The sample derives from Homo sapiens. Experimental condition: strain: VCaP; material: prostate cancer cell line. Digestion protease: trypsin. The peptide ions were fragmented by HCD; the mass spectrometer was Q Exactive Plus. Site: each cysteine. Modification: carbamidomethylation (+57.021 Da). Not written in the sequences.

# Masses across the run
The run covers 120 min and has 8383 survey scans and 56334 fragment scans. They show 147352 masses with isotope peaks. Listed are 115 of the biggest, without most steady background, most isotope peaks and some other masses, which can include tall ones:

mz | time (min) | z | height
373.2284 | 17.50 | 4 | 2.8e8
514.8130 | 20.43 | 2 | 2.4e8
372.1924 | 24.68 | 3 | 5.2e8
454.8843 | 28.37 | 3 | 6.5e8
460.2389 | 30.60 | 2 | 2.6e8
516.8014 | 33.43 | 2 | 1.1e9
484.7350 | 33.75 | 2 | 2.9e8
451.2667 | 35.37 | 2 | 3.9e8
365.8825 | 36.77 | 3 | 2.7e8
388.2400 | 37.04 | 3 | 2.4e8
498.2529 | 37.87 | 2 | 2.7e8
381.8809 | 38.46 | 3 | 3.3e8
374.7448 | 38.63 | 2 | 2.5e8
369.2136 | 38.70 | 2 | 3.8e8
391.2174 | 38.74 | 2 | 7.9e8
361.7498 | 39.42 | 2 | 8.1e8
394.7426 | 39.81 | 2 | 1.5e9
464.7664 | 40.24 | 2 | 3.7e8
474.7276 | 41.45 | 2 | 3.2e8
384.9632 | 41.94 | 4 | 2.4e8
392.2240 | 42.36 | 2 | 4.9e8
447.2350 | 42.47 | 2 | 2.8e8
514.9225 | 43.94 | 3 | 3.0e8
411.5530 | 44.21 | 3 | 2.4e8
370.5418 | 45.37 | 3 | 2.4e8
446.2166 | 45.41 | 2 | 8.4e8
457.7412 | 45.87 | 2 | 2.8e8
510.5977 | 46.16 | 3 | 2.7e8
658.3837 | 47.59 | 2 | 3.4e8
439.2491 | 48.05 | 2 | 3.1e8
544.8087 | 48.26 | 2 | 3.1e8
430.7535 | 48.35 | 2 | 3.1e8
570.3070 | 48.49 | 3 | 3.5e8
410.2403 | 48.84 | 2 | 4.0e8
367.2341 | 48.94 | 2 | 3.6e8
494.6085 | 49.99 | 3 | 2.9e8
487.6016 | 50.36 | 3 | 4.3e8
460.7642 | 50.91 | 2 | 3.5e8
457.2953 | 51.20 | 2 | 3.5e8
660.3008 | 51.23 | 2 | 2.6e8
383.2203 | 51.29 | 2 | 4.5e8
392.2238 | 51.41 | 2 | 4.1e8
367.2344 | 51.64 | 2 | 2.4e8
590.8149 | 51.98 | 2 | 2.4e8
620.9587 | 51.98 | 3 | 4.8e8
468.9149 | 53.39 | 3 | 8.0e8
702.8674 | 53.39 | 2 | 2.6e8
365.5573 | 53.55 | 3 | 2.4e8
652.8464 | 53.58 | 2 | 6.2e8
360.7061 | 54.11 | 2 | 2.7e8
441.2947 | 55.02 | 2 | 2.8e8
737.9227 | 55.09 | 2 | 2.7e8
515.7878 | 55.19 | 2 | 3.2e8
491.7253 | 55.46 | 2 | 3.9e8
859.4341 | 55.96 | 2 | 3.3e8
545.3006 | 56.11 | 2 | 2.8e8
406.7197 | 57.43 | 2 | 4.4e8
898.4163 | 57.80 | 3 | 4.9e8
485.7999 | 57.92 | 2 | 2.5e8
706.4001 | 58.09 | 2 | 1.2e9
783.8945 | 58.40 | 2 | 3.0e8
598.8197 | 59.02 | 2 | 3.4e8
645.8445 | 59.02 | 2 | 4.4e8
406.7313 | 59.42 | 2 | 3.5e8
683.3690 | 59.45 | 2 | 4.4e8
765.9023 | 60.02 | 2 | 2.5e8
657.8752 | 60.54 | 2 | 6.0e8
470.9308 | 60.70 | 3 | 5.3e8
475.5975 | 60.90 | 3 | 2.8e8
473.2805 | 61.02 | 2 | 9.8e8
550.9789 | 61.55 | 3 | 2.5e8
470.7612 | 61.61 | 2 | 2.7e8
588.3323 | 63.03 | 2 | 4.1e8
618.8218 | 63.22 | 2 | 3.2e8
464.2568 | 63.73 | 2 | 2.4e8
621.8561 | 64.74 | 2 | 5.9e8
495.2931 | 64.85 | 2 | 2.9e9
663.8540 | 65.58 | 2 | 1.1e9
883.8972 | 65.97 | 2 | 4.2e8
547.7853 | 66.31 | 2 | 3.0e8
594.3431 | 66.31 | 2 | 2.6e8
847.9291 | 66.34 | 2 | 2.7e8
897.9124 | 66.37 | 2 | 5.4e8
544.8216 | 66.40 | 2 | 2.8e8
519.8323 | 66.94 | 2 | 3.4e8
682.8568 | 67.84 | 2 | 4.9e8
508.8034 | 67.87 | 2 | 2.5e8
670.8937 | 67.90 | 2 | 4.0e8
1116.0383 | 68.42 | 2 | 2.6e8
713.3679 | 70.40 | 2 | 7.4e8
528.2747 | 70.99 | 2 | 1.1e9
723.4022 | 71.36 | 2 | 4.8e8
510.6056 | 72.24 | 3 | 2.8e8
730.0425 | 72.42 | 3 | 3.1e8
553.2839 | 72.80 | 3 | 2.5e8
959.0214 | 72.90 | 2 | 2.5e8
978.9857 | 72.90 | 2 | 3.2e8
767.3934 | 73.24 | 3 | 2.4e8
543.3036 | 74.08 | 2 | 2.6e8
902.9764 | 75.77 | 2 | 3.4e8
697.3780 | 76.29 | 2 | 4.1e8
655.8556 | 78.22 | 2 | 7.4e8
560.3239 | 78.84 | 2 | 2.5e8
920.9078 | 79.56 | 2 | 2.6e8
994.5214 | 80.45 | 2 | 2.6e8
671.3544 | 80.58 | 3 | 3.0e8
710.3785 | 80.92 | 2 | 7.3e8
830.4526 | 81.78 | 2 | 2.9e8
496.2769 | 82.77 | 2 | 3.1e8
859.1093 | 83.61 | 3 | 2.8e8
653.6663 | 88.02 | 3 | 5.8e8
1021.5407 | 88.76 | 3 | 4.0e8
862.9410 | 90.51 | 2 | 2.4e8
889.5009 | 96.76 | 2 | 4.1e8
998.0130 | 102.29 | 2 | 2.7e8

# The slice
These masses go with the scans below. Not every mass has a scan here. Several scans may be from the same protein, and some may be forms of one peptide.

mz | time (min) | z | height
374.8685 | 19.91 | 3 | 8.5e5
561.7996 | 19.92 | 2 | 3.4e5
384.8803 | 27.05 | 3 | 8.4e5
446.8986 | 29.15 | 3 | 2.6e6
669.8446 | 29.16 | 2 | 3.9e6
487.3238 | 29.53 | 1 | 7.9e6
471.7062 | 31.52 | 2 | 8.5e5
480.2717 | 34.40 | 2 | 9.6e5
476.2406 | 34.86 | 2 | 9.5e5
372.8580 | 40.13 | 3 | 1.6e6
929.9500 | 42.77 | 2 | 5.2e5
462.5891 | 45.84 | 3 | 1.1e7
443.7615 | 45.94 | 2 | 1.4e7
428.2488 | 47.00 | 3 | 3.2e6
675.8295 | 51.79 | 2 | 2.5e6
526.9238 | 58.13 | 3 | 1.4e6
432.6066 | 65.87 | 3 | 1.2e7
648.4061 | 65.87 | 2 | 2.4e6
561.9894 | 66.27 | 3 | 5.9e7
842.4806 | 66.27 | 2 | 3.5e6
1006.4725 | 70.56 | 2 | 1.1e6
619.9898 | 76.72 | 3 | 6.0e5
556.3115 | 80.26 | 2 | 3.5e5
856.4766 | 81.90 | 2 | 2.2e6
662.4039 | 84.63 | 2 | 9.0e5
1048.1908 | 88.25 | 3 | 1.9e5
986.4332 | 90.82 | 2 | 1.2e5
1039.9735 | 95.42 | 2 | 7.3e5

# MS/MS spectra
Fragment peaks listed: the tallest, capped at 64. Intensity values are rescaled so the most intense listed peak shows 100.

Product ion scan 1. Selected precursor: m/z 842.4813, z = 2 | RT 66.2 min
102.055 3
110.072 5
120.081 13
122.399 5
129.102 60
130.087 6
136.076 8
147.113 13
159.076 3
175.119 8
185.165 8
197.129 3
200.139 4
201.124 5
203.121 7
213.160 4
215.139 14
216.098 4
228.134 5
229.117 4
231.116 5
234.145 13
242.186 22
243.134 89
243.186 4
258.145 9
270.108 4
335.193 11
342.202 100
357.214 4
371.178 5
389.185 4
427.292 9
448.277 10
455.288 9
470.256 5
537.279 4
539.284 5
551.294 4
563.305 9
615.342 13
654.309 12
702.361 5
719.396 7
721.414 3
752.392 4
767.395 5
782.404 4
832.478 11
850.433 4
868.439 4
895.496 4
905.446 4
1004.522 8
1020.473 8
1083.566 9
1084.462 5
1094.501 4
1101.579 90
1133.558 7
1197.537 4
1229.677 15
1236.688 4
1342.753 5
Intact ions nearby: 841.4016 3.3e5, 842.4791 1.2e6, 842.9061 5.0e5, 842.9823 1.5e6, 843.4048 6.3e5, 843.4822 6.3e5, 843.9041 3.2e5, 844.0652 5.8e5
Peptide call: IEVIKPGDLGVDLTSK
Estimated confidence: firm
From: Electron transfer flavoprotein subunit beta (ETFB, P38117)
Labelled peaks:
  342.202 b3
  1101.579 y11
  243.134 b2
  129.102 y1-H2O
  242.186 int. IK
  1229.677 y12
  215.139 a2
  234.145 y2
  615.342 y12(2+)
  147.113 y1
  832.478 y8
  335.193 y3
  448.277 y4
  455.288 b4
  427.292 a4
  1083.566 y11-H2O
  563.305 y5
  1004.522 y10
  185.165 int. VI-CO
  719.396 y7
  130.087 y1-NH3
  702.361 y7-NH3
  1342.753 y13
  539.284 int. PGDLGV
  201.124 int. EV-CO
  229.117 int. EV
  551.294 y11(2+)
  213.160 int. VI
  270.108 int. PGD
  1236.688 b12
  102.055 imm E
  721.414 y14(2+)

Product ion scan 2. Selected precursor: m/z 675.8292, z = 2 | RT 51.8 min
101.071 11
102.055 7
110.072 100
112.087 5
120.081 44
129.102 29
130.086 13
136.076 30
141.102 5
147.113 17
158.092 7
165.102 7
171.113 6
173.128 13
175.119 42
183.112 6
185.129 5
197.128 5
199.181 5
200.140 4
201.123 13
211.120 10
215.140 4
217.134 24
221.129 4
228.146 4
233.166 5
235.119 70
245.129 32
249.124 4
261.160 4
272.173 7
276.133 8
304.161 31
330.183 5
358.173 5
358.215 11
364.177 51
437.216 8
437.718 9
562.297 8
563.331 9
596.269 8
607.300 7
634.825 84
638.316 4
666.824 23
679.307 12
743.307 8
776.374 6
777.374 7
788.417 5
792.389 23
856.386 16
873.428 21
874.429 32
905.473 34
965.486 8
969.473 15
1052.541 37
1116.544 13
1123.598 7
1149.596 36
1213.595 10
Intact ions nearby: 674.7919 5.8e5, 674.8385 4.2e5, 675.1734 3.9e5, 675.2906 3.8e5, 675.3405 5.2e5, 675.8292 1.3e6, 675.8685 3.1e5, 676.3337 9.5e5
Peptide call: HPFILM(ox)YEER
Estimated confidence: firm
From: Dual specificity mitogen-activated protein kinase kinase 4 (MAP2K4, P45985)
Labelled peaks:
  110.072 imm H
  235.119 b2
  364.177 b3-H2O
  120.081 imm F
  175.119 y1
  1052.541 y8-CH4SO
  1149.596 y9-CH4SO
  905.473 y7-CH4SO
  245.129 int. PF
  304.161 y2
  136.076 imm Y
  217.134 int. PF-CO
  792.389 y6-CH4SO
  666.824 precursor-H2O(2+)
  856.386 y6
  969.473 y7
  1116.544 y8
  679.307 y5-CH4SO
  358.215 int. PFI
  1213.595 y9
  596.269 y4
  743.307 y5
  102.055 imm E
  158.092 y1-NH3
  607.300 y9(2+)
  112.087 imm R-NH3
  233.166 int. FI-CO
  261.160 int. FI

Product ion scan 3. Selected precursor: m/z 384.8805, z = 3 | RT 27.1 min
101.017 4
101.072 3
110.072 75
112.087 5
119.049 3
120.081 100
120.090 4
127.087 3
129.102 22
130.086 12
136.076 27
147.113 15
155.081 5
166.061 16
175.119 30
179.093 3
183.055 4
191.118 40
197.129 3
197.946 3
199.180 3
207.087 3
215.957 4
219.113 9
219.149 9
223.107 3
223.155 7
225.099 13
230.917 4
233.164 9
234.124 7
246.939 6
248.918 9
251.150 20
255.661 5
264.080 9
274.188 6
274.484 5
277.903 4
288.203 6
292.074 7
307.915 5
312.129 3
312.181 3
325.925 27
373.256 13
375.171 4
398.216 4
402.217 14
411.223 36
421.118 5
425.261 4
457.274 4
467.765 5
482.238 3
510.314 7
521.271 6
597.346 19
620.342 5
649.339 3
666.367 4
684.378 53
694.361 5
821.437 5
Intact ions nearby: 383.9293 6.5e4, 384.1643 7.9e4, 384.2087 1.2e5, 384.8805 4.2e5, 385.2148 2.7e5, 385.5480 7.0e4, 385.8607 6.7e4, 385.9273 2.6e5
Peptide call: AFIHSSHVVR
Estimated confidence: firm
From: Zinc finger protein 696 (ZNF696, Q9H7X3)
Labelled peaks:
  120.081 imm F
  110.072 imm H
  684.378 y6
  191.118 a2
  411.223 y7(2+)
  175.119 y1
  251.150 int. IH
  597.346 y5
  402.217 y7-H2O(2+)
  373.256 y3
  225.099 int. HS
  219.113 b2
  223.155 int. IH-CO
  510.314 y4
  274.188 y2
  112.087 imm R-NH3
  821.437 y7
  274.484 y7(3+)
  467.765 y8(2+)
  255.661 y4(2+)
  666.367 y6-H2O
  398.216 int. FIH
  312.181 y8(3+)
  312.129 int. HSS
  207.087 int. HS-H2O

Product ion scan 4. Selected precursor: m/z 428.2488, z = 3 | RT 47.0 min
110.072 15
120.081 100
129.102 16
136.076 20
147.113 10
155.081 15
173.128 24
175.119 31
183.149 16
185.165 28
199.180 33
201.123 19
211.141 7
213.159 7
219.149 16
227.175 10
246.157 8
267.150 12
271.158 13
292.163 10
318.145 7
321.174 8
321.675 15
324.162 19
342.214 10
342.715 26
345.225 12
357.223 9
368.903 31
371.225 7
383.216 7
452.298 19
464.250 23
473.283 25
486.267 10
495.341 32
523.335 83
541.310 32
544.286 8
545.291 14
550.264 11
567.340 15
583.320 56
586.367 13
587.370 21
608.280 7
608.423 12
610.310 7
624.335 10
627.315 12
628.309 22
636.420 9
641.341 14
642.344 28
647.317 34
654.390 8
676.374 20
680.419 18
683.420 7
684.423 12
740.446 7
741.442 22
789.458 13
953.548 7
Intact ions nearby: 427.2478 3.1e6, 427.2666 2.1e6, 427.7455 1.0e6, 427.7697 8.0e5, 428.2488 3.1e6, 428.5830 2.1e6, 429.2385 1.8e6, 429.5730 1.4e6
Peptide call: RVPVALPEM(ox)VR
Estimated confidence: firm
From: Spermatogenesis-associated protein 20 (SPATA20, Q8TB22)
Labelled peaks:
  120.081 b2-NH3(2+)
  523.335 b5
  583.320 y5-CH4SO
  647.317 y5
  495.341 a5
  175.119 y1
  324.162 y5(2+)
  452.298 b4
  608.423 a6
  550.264 y4
  486.267 y4-CH4SO
  292.163 y5-CH4SO(2+)
  636.420 b6
  357.223 y3-CH4SO
Probable co-eluting peptide: LGPLQVAR [z=2] - y2 246.157, y3 345.225, y4 473.283, y5 586.367, y6 683.420, y7 740.446

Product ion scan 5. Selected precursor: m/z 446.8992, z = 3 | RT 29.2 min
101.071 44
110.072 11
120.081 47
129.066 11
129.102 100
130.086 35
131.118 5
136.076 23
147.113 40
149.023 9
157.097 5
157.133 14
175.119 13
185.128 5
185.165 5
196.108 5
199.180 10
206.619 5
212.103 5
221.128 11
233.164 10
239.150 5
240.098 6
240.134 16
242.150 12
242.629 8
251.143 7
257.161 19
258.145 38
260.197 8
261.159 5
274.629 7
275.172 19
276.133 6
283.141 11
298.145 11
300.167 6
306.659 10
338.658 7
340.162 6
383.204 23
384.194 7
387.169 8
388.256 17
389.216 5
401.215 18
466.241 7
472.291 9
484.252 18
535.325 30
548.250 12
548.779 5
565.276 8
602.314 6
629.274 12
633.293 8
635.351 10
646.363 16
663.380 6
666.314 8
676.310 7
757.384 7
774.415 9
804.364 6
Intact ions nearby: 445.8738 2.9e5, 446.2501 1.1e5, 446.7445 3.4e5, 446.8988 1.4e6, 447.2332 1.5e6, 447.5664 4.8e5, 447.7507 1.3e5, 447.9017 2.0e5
Peptide call: KGNTM(ox)QQFLQK
Estimated confidence: firm
From: Protein FAM50A (FAM50A, Q14320)
Labelled peaks:
  129.102 y1-H2O
  120.081 imm F
  101.071 imm Q
  147.113 y1
  258.145 y2-NH3
  130.086 y1-NH3
  535.325 y4
  383.204 b4-H2O
  275.172 y2
  257.161 y2-H2O
  401.215 b4
  484.252 b5-CH4SO
  388.256 y3
  242.150 int. LQ
  548.250 b5
  283.141 b3-NH3
  233.164 int. FL-CO
  774.415 y6-NH3
  274.629 b5(2+)
  676.310 b6
  338.658 b6(2+)
  300.167 b3
  804.364 b7
  276.133 int. QF
  663.380 y5
  389.216 int. QFL
  261.159 int. FL

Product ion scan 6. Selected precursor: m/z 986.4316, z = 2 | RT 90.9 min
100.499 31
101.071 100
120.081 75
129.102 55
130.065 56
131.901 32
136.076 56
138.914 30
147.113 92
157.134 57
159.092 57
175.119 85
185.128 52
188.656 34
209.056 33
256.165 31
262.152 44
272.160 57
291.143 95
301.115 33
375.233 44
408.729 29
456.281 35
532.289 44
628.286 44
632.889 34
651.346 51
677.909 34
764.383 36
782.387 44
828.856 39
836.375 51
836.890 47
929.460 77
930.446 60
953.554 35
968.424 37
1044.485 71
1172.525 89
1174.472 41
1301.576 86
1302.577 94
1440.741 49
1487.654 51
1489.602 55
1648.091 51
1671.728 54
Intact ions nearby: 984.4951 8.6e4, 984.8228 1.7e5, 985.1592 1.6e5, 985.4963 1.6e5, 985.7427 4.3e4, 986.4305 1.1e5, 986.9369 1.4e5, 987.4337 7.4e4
Peptide call: GDQPSWEQDFMFEISR
Estimated confidence: firm
From: Protein unc-13 homolog B (UNC13B, O14795)
Labelled peaks:
  101.071 imm Q
  1302.577 y10 13C
  1172.525 y9
  1301.576 y10
  175.119 y1
  929.460 y7
  120.081 imm F
  1044.485 y8
  159.092 imm W
  1671.728 y13
  1487.654 y11
  836.375 y13(2+)
  651.346 y5
  262.152 y2
  375.233 y3
  782.387 y6
  764.383 y6-H2O
  301.115 b3

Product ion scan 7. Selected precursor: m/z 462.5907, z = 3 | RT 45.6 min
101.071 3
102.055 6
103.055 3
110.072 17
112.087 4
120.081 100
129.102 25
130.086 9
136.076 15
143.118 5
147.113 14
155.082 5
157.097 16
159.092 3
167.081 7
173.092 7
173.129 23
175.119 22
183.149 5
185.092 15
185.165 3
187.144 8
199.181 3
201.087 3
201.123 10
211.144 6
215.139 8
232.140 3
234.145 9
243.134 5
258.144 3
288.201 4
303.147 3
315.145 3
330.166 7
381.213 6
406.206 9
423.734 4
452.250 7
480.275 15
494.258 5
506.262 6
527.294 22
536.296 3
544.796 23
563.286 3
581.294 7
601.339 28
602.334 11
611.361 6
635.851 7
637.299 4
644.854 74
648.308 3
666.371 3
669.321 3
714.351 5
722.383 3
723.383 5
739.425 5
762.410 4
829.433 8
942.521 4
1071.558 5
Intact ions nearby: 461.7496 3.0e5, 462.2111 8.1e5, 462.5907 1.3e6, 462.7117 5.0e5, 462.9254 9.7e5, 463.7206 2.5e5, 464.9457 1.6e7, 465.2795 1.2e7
Peptide call: PSIEIYRPPASR
Estimated confidence: firm
From: Zinc finger CCCH domain-containing protein 14 (ZC3H14, Q6PJT7)
Labelled peaks:
  644.854 y11(2+)
  601.339 y10(2+)
  544.796 y9(2+)
  173.129 int. SI-CO
  527.294 y5
  175.119 y1
  157.097 a2
  185.092 b2
  480.275 y8(2+)
  136.076 imm Y
  201.123 int. SI
  829.433 y7-NH3
  215.139 int. IE-CO
  635.851 y11-H2O(2+)
  167.081 b2-H2O
  330.166 int. SIE
  102.055 imm E
  243.134 int. IE
  1071.558 y9-NH3
  942.521 y8-NH3
  112.087 imm R-NH3
  423.734 y7(2+)
  666.371 y6-NH3

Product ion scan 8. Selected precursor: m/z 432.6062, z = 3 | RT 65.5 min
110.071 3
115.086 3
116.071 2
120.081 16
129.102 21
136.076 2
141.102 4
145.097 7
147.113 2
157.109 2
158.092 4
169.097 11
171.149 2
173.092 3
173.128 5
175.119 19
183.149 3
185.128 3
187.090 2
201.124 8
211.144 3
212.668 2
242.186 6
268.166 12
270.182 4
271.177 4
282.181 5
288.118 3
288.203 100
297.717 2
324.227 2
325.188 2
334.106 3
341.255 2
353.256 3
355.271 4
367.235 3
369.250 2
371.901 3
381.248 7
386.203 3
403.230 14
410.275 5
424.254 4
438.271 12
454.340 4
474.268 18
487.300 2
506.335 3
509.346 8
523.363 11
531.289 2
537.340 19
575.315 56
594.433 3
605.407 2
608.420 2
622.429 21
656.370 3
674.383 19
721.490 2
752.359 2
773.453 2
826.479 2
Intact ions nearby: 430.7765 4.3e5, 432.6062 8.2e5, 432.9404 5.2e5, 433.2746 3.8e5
Peptide call: LKLPAVVTADLR
Estimated confidence: firm
From: Electron transfer flavoprotein subunit beta (ETFB, P38117)
Labelled peaks:
  288.203 y2
  575.315 y5
  622.429 b6
  175.119 y1
  674.383 y6
  474.268 y4
  403.230 y3
  268.166 int. PAV
  523.363 b5
  169.097 int. PA
  201.124 int. VT
  145.097 int. TA-CO
  381.248 int. LPAV
  242.186 b2
  410.275 int. KLPA
  282.181 int. LPA
  173.128 int. VT-CO
  355.271 b3
  270.182 int. AVV
  158.092 y1-NH3
  141.102 int. PA-CO
  271.177 y2-NH3
  288.118 int. TAD
  367.235 int. PAVV
  211.144 int. LP
  594.433 a6
  173.092 int. TA
  183.149 int. LP-CO
  386.203 y3-NH3
  656.370 y6-H2O
  506.335 b5-NH3
  721.490 b7
  605.407 b6-NH3
  773.453 y7
  157.109 y1-H2O
  826.479 y8-H2O

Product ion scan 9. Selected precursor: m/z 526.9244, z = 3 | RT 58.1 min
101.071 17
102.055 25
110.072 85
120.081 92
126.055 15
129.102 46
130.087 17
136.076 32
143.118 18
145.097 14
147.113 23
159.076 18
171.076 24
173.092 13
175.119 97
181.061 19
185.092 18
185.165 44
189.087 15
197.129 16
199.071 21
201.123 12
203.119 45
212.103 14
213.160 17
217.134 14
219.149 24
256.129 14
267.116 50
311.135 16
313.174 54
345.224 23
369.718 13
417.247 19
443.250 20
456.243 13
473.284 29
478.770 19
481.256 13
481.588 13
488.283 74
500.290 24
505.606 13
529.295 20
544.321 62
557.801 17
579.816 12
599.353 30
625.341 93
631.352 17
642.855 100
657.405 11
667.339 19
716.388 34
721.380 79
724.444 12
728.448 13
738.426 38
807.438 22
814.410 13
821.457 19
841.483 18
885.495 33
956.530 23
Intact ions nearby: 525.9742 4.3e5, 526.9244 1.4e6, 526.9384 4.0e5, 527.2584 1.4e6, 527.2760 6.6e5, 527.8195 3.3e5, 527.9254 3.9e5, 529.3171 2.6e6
Peptide call: ESGM(ox)TTAFIHALER
Estimated confidence: firm
From: DENN domain-containing protein 4C (DENND4C, Q5VZ89)
Labelled peaks:
  175.119 y1
  625.341 y5
  120.081 imm F
  110.072 imm H
  488.283 y4
  313.174 y5(2+)
  738.426 y6
  885.495 y7
  102.055 a1
  956.530 y8
  199.071 b2-H2O
  529.295 y9(2+)
  443.250 y7(2+)
  478.770 y8(2+)
  417.247 y3
  189.087 a2
  369.718 y6(2+)
  579.816 y10(2+)
Probable co-eluting peptide: M(ox)FGIDRDAIAQAVR [z=3] - y3 345.224, y4 473.284, y5 544.321, y6 657.405

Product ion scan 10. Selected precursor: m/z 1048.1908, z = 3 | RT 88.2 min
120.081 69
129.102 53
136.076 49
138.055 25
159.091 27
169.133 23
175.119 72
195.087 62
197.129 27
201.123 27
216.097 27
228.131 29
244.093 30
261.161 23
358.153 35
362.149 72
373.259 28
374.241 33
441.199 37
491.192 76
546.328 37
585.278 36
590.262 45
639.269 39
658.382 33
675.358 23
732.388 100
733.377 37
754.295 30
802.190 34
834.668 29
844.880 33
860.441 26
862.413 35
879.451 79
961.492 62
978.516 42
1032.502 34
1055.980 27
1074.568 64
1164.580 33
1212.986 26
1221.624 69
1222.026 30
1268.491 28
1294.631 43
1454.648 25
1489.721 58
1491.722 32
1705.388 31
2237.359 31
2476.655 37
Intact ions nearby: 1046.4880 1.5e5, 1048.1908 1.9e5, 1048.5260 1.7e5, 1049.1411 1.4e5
Peptide call: KSSTGSISNVLFSTQDPVEDAVFGEATNLK isolated at M+1
Estimated confidence: good
From: DENN domain-containing protein 4C (DENND4C, Q5VZ89)
Labelled peaks:
  732.388 y7
  879.451 y8
  120.081 imm F
  1221.624 b12
  1074.568 b11
  961.492 b10
  1489.721 b29-NH3(2+)
  129.102 y1-H2O
  978.516 y9
  546.328 y5
  862.413 b9
  374.241 y3
  1164.580 y11
  675.358 y6

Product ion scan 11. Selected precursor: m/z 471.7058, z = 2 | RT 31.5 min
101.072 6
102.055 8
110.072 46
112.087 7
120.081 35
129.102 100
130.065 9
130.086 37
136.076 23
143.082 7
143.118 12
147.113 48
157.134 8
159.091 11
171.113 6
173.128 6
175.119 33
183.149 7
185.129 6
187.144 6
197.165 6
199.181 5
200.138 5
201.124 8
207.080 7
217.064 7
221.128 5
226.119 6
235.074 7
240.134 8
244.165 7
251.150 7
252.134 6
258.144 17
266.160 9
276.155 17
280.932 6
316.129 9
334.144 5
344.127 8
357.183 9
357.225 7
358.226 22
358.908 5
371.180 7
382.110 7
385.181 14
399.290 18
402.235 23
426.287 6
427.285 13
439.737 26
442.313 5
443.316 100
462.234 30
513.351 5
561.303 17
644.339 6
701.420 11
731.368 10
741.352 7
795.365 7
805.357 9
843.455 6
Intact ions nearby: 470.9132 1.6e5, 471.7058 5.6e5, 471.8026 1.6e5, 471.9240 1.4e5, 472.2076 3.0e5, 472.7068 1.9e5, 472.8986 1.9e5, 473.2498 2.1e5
Peptide call: M(ox)SM(ox)VWEK
Estimated confidence: firm
From: Dihydropyrimidinase-related protein 4 (DPYSL4, O14531)
Labelled peaks:
  129.102 y1-H2O
  147.113 y1
  130.086 y1-NH3
  462.234 y3
  561.303 y4
  276.155 y2
  258.144 y2-H2O
  159.091 imm W
  731.368 y6-CH4SO
  102.055 imm E
  217.064 b2-H2O
  795.365 y6
  235.074 b2
  207.080 a2
  382.110 b3
  644.339 y5-CH4SO
  334.144 int. SM(ox)V

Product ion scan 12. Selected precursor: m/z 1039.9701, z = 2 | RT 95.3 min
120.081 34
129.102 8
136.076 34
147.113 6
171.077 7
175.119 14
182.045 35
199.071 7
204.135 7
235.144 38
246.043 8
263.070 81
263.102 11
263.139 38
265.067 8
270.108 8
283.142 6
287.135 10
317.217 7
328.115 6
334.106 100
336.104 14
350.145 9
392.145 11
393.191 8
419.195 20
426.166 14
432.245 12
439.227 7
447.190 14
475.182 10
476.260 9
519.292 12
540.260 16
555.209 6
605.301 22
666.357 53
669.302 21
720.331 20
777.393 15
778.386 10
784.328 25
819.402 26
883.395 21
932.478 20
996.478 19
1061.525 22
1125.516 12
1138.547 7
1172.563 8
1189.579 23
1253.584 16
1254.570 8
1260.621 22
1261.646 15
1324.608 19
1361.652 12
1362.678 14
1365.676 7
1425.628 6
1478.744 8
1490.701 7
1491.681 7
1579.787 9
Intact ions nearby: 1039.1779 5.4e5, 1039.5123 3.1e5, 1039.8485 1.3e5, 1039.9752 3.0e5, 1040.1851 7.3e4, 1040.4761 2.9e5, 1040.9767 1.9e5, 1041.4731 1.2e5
Peptide call: VYFDETAQEIVDEFAM(ox)R
Estimated confidence: firm
From: Protein unc-13 homolog B (UNC13B, O14795)
Labelled peaks:
  263.139 b2
  235.144 a2
  136.076 imm Y
  120.081 imm F
  819.402 y7-CH4SO
  784.328 y6
  1189.579 y10-CH4SO
  1260.621 y11-CH4SO
  605.301 y5-CH4SO
  1061.525 y9-CH4SO
  883.395 y7
  669.302 y5
  720.331 y6-CH4SO
  932.478 y8-CH4SO
  996.478 y8
  1324.608 y11
  1253.584 y10
  540.260 y4
  175.119 y1
  426.166 int. YFD
  1125.516 y9
  392.145 int. FDE
  476.260 y4-CH4SO
  393.191 y3
  1490.701 y13-CH4SO
  555.209 int. YFDE

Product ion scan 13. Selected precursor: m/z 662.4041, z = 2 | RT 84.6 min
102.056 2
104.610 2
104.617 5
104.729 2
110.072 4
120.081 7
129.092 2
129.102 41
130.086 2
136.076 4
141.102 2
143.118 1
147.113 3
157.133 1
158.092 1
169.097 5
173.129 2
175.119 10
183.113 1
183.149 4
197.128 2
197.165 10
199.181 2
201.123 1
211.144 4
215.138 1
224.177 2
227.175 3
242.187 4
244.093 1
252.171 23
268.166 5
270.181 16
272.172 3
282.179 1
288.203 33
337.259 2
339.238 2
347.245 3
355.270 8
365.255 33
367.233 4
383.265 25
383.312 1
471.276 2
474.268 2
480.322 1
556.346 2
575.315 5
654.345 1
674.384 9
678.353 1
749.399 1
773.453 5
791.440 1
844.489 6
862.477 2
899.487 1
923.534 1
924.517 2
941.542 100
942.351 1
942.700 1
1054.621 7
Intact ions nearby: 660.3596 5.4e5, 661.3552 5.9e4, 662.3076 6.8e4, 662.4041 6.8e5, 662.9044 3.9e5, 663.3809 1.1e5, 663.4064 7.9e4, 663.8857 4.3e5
Compared with scan 8, this peptide measures about 28.00 Da heavier. The peaks in common include that scan's y1, y2, y4, y5, y6 and y7. Moved by the same mass: scan 8's b2 to 270.181, b3 to 383.265.
Peptide call: (fo)-LKLPAVVTADLR
Estimated confidence: good
From: Electron transfer flavoprotein subunit beta (ETFB, P38117)
Labelled peaks:
  941.542 y9
  288.203 y2
  365.255 b3-H2O
  383.265 b3
  252.171 b2-H2O
  270.181 b2
  175.119 y1
  674.384 y6
  355.270 a3
  1054.621 y10
  844.489 y8
  773.453 y7
  268.166 int. PAV
  169.097 int. PA
  575.315 y5
  183.149 int. LP-CO
  367.233 int. PAVV
  242.187 a2
  211.144 int. LP
  141.102 int. PA-CO
  471.276 y9(2+)
  173.129 int. VT-CO
  924.517 y9-NH3
  339.238 int. KLP
  474.268 y4
  201.123 int. VT
  923.534 y9-H2O
  282.179 int. LPA
  183.113 int. VT-H2O
  158.092 y1-NH3
  480.322 b4

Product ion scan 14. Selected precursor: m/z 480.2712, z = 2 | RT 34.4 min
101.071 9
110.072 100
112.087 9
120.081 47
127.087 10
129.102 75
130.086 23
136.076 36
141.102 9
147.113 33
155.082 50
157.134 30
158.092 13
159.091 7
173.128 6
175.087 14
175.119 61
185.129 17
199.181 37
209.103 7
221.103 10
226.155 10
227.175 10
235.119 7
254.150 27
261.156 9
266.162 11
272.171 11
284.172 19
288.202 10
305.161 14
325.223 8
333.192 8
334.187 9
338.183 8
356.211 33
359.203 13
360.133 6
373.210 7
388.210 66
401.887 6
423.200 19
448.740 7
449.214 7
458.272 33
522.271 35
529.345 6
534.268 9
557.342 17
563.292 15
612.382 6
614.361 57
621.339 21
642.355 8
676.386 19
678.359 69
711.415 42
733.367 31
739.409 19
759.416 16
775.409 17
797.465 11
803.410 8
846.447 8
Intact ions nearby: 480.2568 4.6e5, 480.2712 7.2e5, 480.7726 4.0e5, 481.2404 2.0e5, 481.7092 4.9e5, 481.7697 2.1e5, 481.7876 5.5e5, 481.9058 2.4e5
Peptide call: IAPGVVTM(ox)R
Estimated confidence: firm
From: Deubiquitinating protein VCPIP1 (VCPIP1, Q96JH7)
Labelled peaks:
  678.359 y6
  388.210 y7(2+)
  175.119 y1
  614.361 y6-CH4SO
  711.415 y7-CH4SO
  522.271 y4
  356.211 y7-CH4SO(2+)
  458.272 y4-CH4SO
  157.134 a2
  254.150 int. PGV
  621.339 y5
  423.200 y3
  557.342 y5-CH4SO
  185.129 b2
  775.409 y7
  359.203 y3-CH4SO
  158.092 y1-NH3
  112.087 imm R-NH3
  846.447 y8

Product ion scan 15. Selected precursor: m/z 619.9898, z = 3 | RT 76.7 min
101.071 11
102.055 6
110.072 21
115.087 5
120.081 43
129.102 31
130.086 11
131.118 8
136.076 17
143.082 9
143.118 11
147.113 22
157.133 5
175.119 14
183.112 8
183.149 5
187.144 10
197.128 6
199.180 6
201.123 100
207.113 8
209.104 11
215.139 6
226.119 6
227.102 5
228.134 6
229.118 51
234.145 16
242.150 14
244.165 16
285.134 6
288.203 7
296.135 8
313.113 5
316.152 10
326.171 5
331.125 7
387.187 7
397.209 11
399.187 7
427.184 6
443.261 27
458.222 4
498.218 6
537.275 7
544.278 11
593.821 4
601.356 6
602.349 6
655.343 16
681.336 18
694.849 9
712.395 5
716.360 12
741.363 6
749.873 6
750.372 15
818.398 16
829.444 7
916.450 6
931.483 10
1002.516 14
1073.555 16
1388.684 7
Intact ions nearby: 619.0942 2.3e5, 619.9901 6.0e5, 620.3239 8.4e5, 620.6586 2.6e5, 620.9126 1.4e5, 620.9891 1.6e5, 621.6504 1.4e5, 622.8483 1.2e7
Peptide call: DLIQSDIAALHHFYSK
Estimated confidence: firm
From: N-lysine methyltransferase SMYD2 (SMYD2, Q9NRG4)
Labelled peaks:
  201.123 a2
  229.118 b2
  120.081 imm F
  129.102 y1-H2O
  147.113 y1
  110.072 imm H
  681.336 y5
  136.076 imm Y
  1073.555 y9
  818.398 y6
  234.145 y2
  750.372 y13-NH3(2+)
  242.150 int. IQ
  1002.516 y8
  397.209 y3
  130.086 y1-NH3
  544.278 y4
  101.071 imm Q
  316.152 int. SDI
  931.483 y7
  143.082 int. AA
  694.849 y12(2+)
  537.275 y9(2+)
  387.187 int. SDIA
  1388.684 y12
  331.125 int. QSD
  749.873 y13-H2O(2+)
  285.134 int. HF
  115.087 int. AA-CO
  313.113 int. QSD-H2O
  593.821 y10(2+)
Probable co-eluting peptide: DKFPEVIINFPDPAQK [z=3] - y4 443.261, y6 655.343, b6 716.360, b7 829.444, y8 916.450

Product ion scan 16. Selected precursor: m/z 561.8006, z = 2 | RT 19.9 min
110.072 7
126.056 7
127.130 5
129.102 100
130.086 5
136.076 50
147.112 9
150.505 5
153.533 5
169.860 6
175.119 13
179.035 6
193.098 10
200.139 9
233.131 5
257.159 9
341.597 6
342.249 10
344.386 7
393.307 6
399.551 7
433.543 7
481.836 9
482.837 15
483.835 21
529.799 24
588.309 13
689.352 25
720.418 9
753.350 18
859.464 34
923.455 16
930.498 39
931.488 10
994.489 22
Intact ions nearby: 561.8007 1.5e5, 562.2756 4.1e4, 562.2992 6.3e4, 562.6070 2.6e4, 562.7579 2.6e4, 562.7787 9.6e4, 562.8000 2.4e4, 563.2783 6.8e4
Peptide call: KAGITSAM(ox)ATR
Estimated confidence: firm
From: Protein unc-13 homolog B (UNC13B, O14795)
Labelled peaks:
  930.498 y10-CH4SO
  689.352 y7-CH4SO
  529.799 precursor-CH4SO(2+)
  994.489 y10
  753.350 y7
  923.455 y9
  175.119 y1
  588.309 y6-CH4SO
  257.159 b3
  200.139 b2

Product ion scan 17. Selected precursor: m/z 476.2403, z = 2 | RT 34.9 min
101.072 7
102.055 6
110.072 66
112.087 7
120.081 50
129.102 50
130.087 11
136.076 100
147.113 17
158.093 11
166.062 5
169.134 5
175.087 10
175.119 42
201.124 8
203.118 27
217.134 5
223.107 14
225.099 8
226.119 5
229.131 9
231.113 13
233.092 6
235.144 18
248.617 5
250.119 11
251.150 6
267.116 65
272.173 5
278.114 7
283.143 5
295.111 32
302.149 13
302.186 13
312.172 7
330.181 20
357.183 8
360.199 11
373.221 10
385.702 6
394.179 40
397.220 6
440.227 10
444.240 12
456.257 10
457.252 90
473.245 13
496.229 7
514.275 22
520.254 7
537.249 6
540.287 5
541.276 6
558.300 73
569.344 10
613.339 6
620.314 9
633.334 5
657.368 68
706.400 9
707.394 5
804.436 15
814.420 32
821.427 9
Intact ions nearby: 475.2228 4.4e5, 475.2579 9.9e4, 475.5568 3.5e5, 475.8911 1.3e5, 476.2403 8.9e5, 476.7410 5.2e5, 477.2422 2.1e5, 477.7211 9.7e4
Peptide call: M(ox)FVTPGAGR
Estimated confidence: firm
From: Dihydropyrimidinase-related protein 4 (DPYSL4, O14531)
Labelled peaks:
  457.252 y5
  558.300 y6
  657.368 y7
  267.116 a2
  120.081 imm F
  175.119 y1
  394.179 b3
  295.111 b2
  330.181 b3-CH4SO
  804.436 y8
  231.113 b2-CH4SO
  444.240 precursor-CH4SO(2+)
  158.093 y1-NH3
  360.199 y4
  440.227 y5-NH3
  229.131 y5(2+)
  201.124 int. VT
  112.087 imm R-NH3
  541.276 y6-NH3
  226.119 int. PGA
  283.143 int. PGAG
  540.287 y6-H2O

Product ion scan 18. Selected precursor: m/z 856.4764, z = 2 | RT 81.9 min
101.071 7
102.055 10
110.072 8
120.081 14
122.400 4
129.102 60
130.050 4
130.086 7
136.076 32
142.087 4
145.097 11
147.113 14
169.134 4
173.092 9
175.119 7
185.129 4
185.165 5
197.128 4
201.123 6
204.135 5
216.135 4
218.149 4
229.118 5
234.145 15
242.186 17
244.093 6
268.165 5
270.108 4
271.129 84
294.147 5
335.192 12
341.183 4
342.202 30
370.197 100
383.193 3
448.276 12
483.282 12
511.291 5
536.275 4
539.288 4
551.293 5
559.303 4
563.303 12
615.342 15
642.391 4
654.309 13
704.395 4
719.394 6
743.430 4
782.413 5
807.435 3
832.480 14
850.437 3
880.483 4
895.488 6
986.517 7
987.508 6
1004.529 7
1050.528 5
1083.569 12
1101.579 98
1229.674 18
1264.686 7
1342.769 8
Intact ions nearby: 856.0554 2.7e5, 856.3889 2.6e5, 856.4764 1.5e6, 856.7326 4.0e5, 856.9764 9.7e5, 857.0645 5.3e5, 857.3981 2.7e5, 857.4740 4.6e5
Relative to scan 1, this peptide measures about 27.99 Da heavier. Recurring here: that scan's y7, y8, y10, y11, y11(2+), y12, y12(2+) and y13. Moved by the same mass: scan 1's b2 to 271.129, b3 to 370.197, b4 to 483.282, b12 to 1264.686.
Peptide call: (fo)-IEVIKPGDLGVDLTSK
Estimated confidence: good
From: Electron transfer flavoprotein subunit beta (ETFB, P38117)
Labelled peaks:
  370.197 b3
  1101.579 y11
  271.129 b2
  129.102 y1-H2O
  342.202 a3
  1229.674 y12
  242.186 int. IK
  234.145 y2
  615.342 y12(2+)
  147.113 y1
  832.480 y8
  448.276 y4
  563.303 y5
  483.282 b4
  335.192 y3
  1083.569 y11-H2O
  102.055 imm E
  1342.769 y13
  1004.529 y10
  1264.686 b12
  130.086 y1-NH3
  986.517 y10-H2O
  719.394 y7
  201.123 int. EV-CO
  987.508 y10-NH3
  229.118 int. EV
  551.293 y11(2+)
  216.135 y2-H2O
  270.108 int. PGD
  880.483 b8
  142.087 b1
  383.193 int. PGDL

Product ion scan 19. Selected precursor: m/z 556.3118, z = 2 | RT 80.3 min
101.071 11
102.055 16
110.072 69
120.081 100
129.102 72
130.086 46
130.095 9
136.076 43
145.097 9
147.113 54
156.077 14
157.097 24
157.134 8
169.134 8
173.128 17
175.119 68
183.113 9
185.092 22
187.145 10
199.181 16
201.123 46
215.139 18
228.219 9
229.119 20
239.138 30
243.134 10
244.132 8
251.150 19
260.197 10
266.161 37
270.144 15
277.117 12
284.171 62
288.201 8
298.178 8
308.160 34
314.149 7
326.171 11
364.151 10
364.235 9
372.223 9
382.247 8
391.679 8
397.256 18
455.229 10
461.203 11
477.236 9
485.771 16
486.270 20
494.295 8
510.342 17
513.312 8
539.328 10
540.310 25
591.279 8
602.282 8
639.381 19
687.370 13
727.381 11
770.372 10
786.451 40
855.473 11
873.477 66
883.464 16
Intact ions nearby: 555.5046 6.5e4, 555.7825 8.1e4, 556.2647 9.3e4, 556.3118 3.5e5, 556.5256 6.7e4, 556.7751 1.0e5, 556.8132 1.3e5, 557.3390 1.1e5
Peptide call: (fo)-LPSFELLHK
Estimated confidence: good
From: DNA damage-binding protein 1 (DDB1, Q16531)
Labelled peaks:
  120.081 imm F
  129.102 y1-H2O
  110.072 imm H
  873.477 y7
  284.171 y2
  147.113 y1
  130.086 y1-NH3
  786.451 y6
  266.161 y2-H2O
  308.160 b3-H2O
  239.138 b2
  157.097 int. PS-CO
  185.092 int. PS
  251.150 int. LH
  639.381 y5
  397.256 y3
  215.139 int. EL-CO
  510.342 y4
  485.771 y8(2+)
  102.055 imm E
  687.370 int. PSFELL
  277.117 int. FE
  461.203 int. PSFE
  326.171 b3
  855.473 y7-H2O
  364.151 int. SFE
  243.134 int. EL
  455.229 b4-H2O
  364.235 int. LLH
  477.236 int. SFEL
  602.282 b5
  298.178 a3

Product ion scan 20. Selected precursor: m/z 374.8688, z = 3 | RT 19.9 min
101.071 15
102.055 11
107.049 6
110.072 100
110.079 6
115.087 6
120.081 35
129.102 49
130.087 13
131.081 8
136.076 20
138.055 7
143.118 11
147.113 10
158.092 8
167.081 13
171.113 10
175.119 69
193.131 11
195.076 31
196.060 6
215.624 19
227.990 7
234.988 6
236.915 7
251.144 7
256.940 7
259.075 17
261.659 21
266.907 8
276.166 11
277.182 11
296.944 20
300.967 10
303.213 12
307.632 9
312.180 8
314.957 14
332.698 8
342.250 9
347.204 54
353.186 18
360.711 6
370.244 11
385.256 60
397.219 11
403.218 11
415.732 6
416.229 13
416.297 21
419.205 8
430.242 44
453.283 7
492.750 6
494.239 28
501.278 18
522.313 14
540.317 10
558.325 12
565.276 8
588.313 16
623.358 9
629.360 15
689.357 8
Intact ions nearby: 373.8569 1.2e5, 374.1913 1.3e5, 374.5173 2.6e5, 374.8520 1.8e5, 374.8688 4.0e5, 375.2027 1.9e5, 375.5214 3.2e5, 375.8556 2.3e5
Peptide call: KAGITSAM(ox)ATR
Estimated confidence: firm
From: Protein unc-13 homolog B (UNC13B, O14795)
Labelled peaks:
  175.119 y1
  347.204 y3
  430.242 y4-CH4SO
  120.081 b3-H2O(2+)
  494.239 y4
  501.278 y5-CH4SO
  588.313 y6-CH4SO
  629.360 b7
  558.325 b6
  370.244 b4
  276.166 y2
  540.317 b6-H2O
  342.250 a4
  689.357 y7-CH4SO
  565.276 y5
  158.092 y1-NH3
  453.283 b5-H2O

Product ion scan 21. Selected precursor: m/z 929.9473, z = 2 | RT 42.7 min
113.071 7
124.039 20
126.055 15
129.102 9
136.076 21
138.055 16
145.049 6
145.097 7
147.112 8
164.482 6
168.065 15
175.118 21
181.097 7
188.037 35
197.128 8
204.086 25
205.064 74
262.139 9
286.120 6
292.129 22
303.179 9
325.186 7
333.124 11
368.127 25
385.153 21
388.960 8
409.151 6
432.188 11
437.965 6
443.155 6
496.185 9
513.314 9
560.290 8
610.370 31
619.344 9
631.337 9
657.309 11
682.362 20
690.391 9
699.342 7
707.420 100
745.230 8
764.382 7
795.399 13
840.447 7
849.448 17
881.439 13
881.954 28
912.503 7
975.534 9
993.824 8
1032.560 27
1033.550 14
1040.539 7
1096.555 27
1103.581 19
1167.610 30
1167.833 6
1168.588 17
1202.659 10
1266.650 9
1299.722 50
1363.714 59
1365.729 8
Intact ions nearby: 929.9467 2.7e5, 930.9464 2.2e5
Peptide call: GM(ox)YQPVAGGM(ox)QPPPLQR
Estimated confidence: firm
From: Transcriptional regulator ATRX (ATRX, P46100)
Labelled peaks:
  707.420 y6
  205.064 b2
  1363.714 y13
  1299.722 y13-CH4SO
  610.370 y5
  1032.560 y10-CH4SO
  1096.555 y10
  368.127 b3
  292.129 int. YQ
  136.076 imm Y
  175.118 y1
  682.362 y13(2+)
  333.124 int. GM(ox)Q
  432.188 b4-CH4SO
  1202.659 y12-CH4SO
  975.534 y9-CH4SO
  513.314 y4
  690.391 y6-NH3
  303.179 y2
  1266.650 y12
  496.185 b4
  197.128 int. PV
  699.342 b7-CH4SO
  325.186 int. QPV

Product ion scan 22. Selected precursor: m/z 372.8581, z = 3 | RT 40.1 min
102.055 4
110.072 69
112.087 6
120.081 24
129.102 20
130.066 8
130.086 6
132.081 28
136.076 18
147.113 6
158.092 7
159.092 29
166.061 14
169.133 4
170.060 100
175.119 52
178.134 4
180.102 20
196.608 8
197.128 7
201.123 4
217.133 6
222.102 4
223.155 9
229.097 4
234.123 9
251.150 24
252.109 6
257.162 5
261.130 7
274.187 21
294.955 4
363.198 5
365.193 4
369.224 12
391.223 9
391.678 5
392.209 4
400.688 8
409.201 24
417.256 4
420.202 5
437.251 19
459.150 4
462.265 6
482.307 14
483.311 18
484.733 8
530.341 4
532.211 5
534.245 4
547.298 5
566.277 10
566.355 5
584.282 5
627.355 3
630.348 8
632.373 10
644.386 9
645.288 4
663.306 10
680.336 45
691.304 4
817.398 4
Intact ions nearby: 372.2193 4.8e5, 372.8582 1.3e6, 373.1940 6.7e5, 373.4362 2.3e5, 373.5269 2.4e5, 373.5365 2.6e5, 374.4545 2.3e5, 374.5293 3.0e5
Peptide call: WLHNEYVR
Estimated confidence: firm
From: Protein unc-13 homolog B (UNC13B, O14795)
Labelled peaks:
  110.072 imm H
  175.119 y1
  680.336 y5
  159.092 imm W
  409.201 y6(2+)
  274.187 y2
  437.251 y3
  136.076 imm Y
  663.306 y5-NH3
  400.688 y6-NH3(2+)
  158.092 y1-NH3
  112.087 imm R-NH3
  257.162 y2-NH3
  365.193 int. LHN
  534.245 b4-NH3
  102.055 imm E
  817.398 y6

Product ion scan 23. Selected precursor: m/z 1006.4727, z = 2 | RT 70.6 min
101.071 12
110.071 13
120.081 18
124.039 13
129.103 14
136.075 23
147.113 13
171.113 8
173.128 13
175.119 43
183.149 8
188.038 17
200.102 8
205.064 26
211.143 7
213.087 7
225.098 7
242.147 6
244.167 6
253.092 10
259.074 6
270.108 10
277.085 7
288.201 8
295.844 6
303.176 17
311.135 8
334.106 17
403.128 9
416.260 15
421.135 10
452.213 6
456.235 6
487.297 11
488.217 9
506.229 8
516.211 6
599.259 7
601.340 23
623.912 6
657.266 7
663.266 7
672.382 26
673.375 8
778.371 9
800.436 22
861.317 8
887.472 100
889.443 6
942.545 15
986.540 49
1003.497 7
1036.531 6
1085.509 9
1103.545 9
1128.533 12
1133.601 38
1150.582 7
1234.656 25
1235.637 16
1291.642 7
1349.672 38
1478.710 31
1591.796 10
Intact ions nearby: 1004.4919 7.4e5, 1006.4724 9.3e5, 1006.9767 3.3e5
Peptide call: GM(ox)ESLEDTFVSQANALQR
Estimated confidence: firm
From: Putative ATP-dependent RNA helicase DHX57 (DHX57, Q6P158)
Labelled peaks:
  887.472 y8
  986.540 y9
  175.119 y1
  1349.672 y12
  1133.601 y10
  1478.710 y13
  672.382 y6
  205.064 b2
  1234.656 y11
  601.340 y5
  800.436 y7
  120.081 imm F
  303.176 y2
  334.106 b3
  416.260 y3
  101.071 imm Q
  487.297 y4
  421.135 b4
  270.108 b3-CH4SO
  1591.796 y14
  403.128 b4-H2O
  200.102 int. QA
  861.317 b8-H2O
  663.266 b6
  277.085 int. M(ox)E
  259.074 int. M(ox)E-H2O
  516.211 b5-H2O

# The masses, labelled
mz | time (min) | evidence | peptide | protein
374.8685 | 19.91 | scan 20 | KAGITSAM(ox)ATR | UNC13B
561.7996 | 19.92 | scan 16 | KAGITSAM(ox)ATR | UNC13B
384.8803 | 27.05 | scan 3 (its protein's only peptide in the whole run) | AFIHSSHVVR | ZNF696 (rests on one peptide)
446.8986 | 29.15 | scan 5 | KGNTM(ox)QQFLQK | FAM50A
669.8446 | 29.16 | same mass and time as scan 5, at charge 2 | KGNTM(ox)QQFLQK | FAM50A
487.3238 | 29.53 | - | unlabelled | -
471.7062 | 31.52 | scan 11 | M(ox)SM(ox)VWEK | DPYSL4
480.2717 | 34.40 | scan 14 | IAPGVVTM(ox)R | VCPIP1
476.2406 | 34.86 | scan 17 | M(ox)FVTPGAGR | DPYSL4
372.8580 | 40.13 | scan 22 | WLHNEYVR | UNC13B
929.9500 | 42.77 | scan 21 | GM(ox)YQPVAGGM(ox)QPPPLQR | ATRX
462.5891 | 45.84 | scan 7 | PSIEIYRPPASR | ZC3H14
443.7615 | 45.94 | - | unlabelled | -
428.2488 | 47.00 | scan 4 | RVPVALPEM(ox)VR | SPATA20
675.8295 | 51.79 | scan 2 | HPFILM(ox)YEER | MAP2K4
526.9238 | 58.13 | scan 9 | ESGM(ox)TTAFIHALER | DENND4C
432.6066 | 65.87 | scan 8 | LKLPAVVTADLR | ETFB
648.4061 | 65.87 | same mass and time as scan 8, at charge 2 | LKLPAVVTADLR | ETFB
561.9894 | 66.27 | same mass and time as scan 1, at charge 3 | IEVIKPGDLGVDLTSK | ETFB
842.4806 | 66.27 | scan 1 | IEVIKPGDLGVDLTSK | ETFB
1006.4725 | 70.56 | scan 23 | GM(ox)ESLEDTFVSQANALQR | DHX57
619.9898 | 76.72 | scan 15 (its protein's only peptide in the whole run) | DLIQSDIAALHHFYSK | SMYD2 (rests on one peptide)
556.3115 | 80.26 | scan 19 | (fo)-LPSFELLHK | DDB1
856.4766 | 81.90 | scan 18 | (fo)-IEVIKPGDLGVDLTSK | ETFB
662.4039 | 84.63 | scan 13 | (fo)-LKLPAVVTADLR | ETFB
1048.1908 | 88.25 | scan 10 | KSSTGSISNVLFSTQDPVEDAVFGEATNLK isolated at M+1 | DENND4C
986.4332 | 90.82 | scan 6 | GDQPSWEQDFMFEISR | UNC13B
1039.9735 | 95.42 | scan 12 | VYFDETAQEIVDEFAM(ox)R | UNC13B

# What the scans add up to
- Scans 1, 8, 13 and 18: 2 peptides of Electron transfer flavoprotein subunit beta (ETFB, P38117). These scans cover residues 175-186 and 206-221 of its 255 residues.
- Scans 6, 12, 16, 20 and 22: 4 peptides of Protein unc-13 homolog B (UNC13B, O14795). These scans cover residues 40-55, 438-448, 776-792 and 1042-1049 of its 1591 residues.
- Scans 9 and 10: 2 peptides of DENN domain-containing protein 4C (DENND4C, Q5VZ89). These scans cover residues 998-1027 and 1262-1275 of its 1909 residues.
- Scans 11 and 17: 2 peptides of Dihydropyrimidinase-related protein 4 (DPYSL4, O14531). These scans cover residues 362-368 and 459-467 of its 572 residues.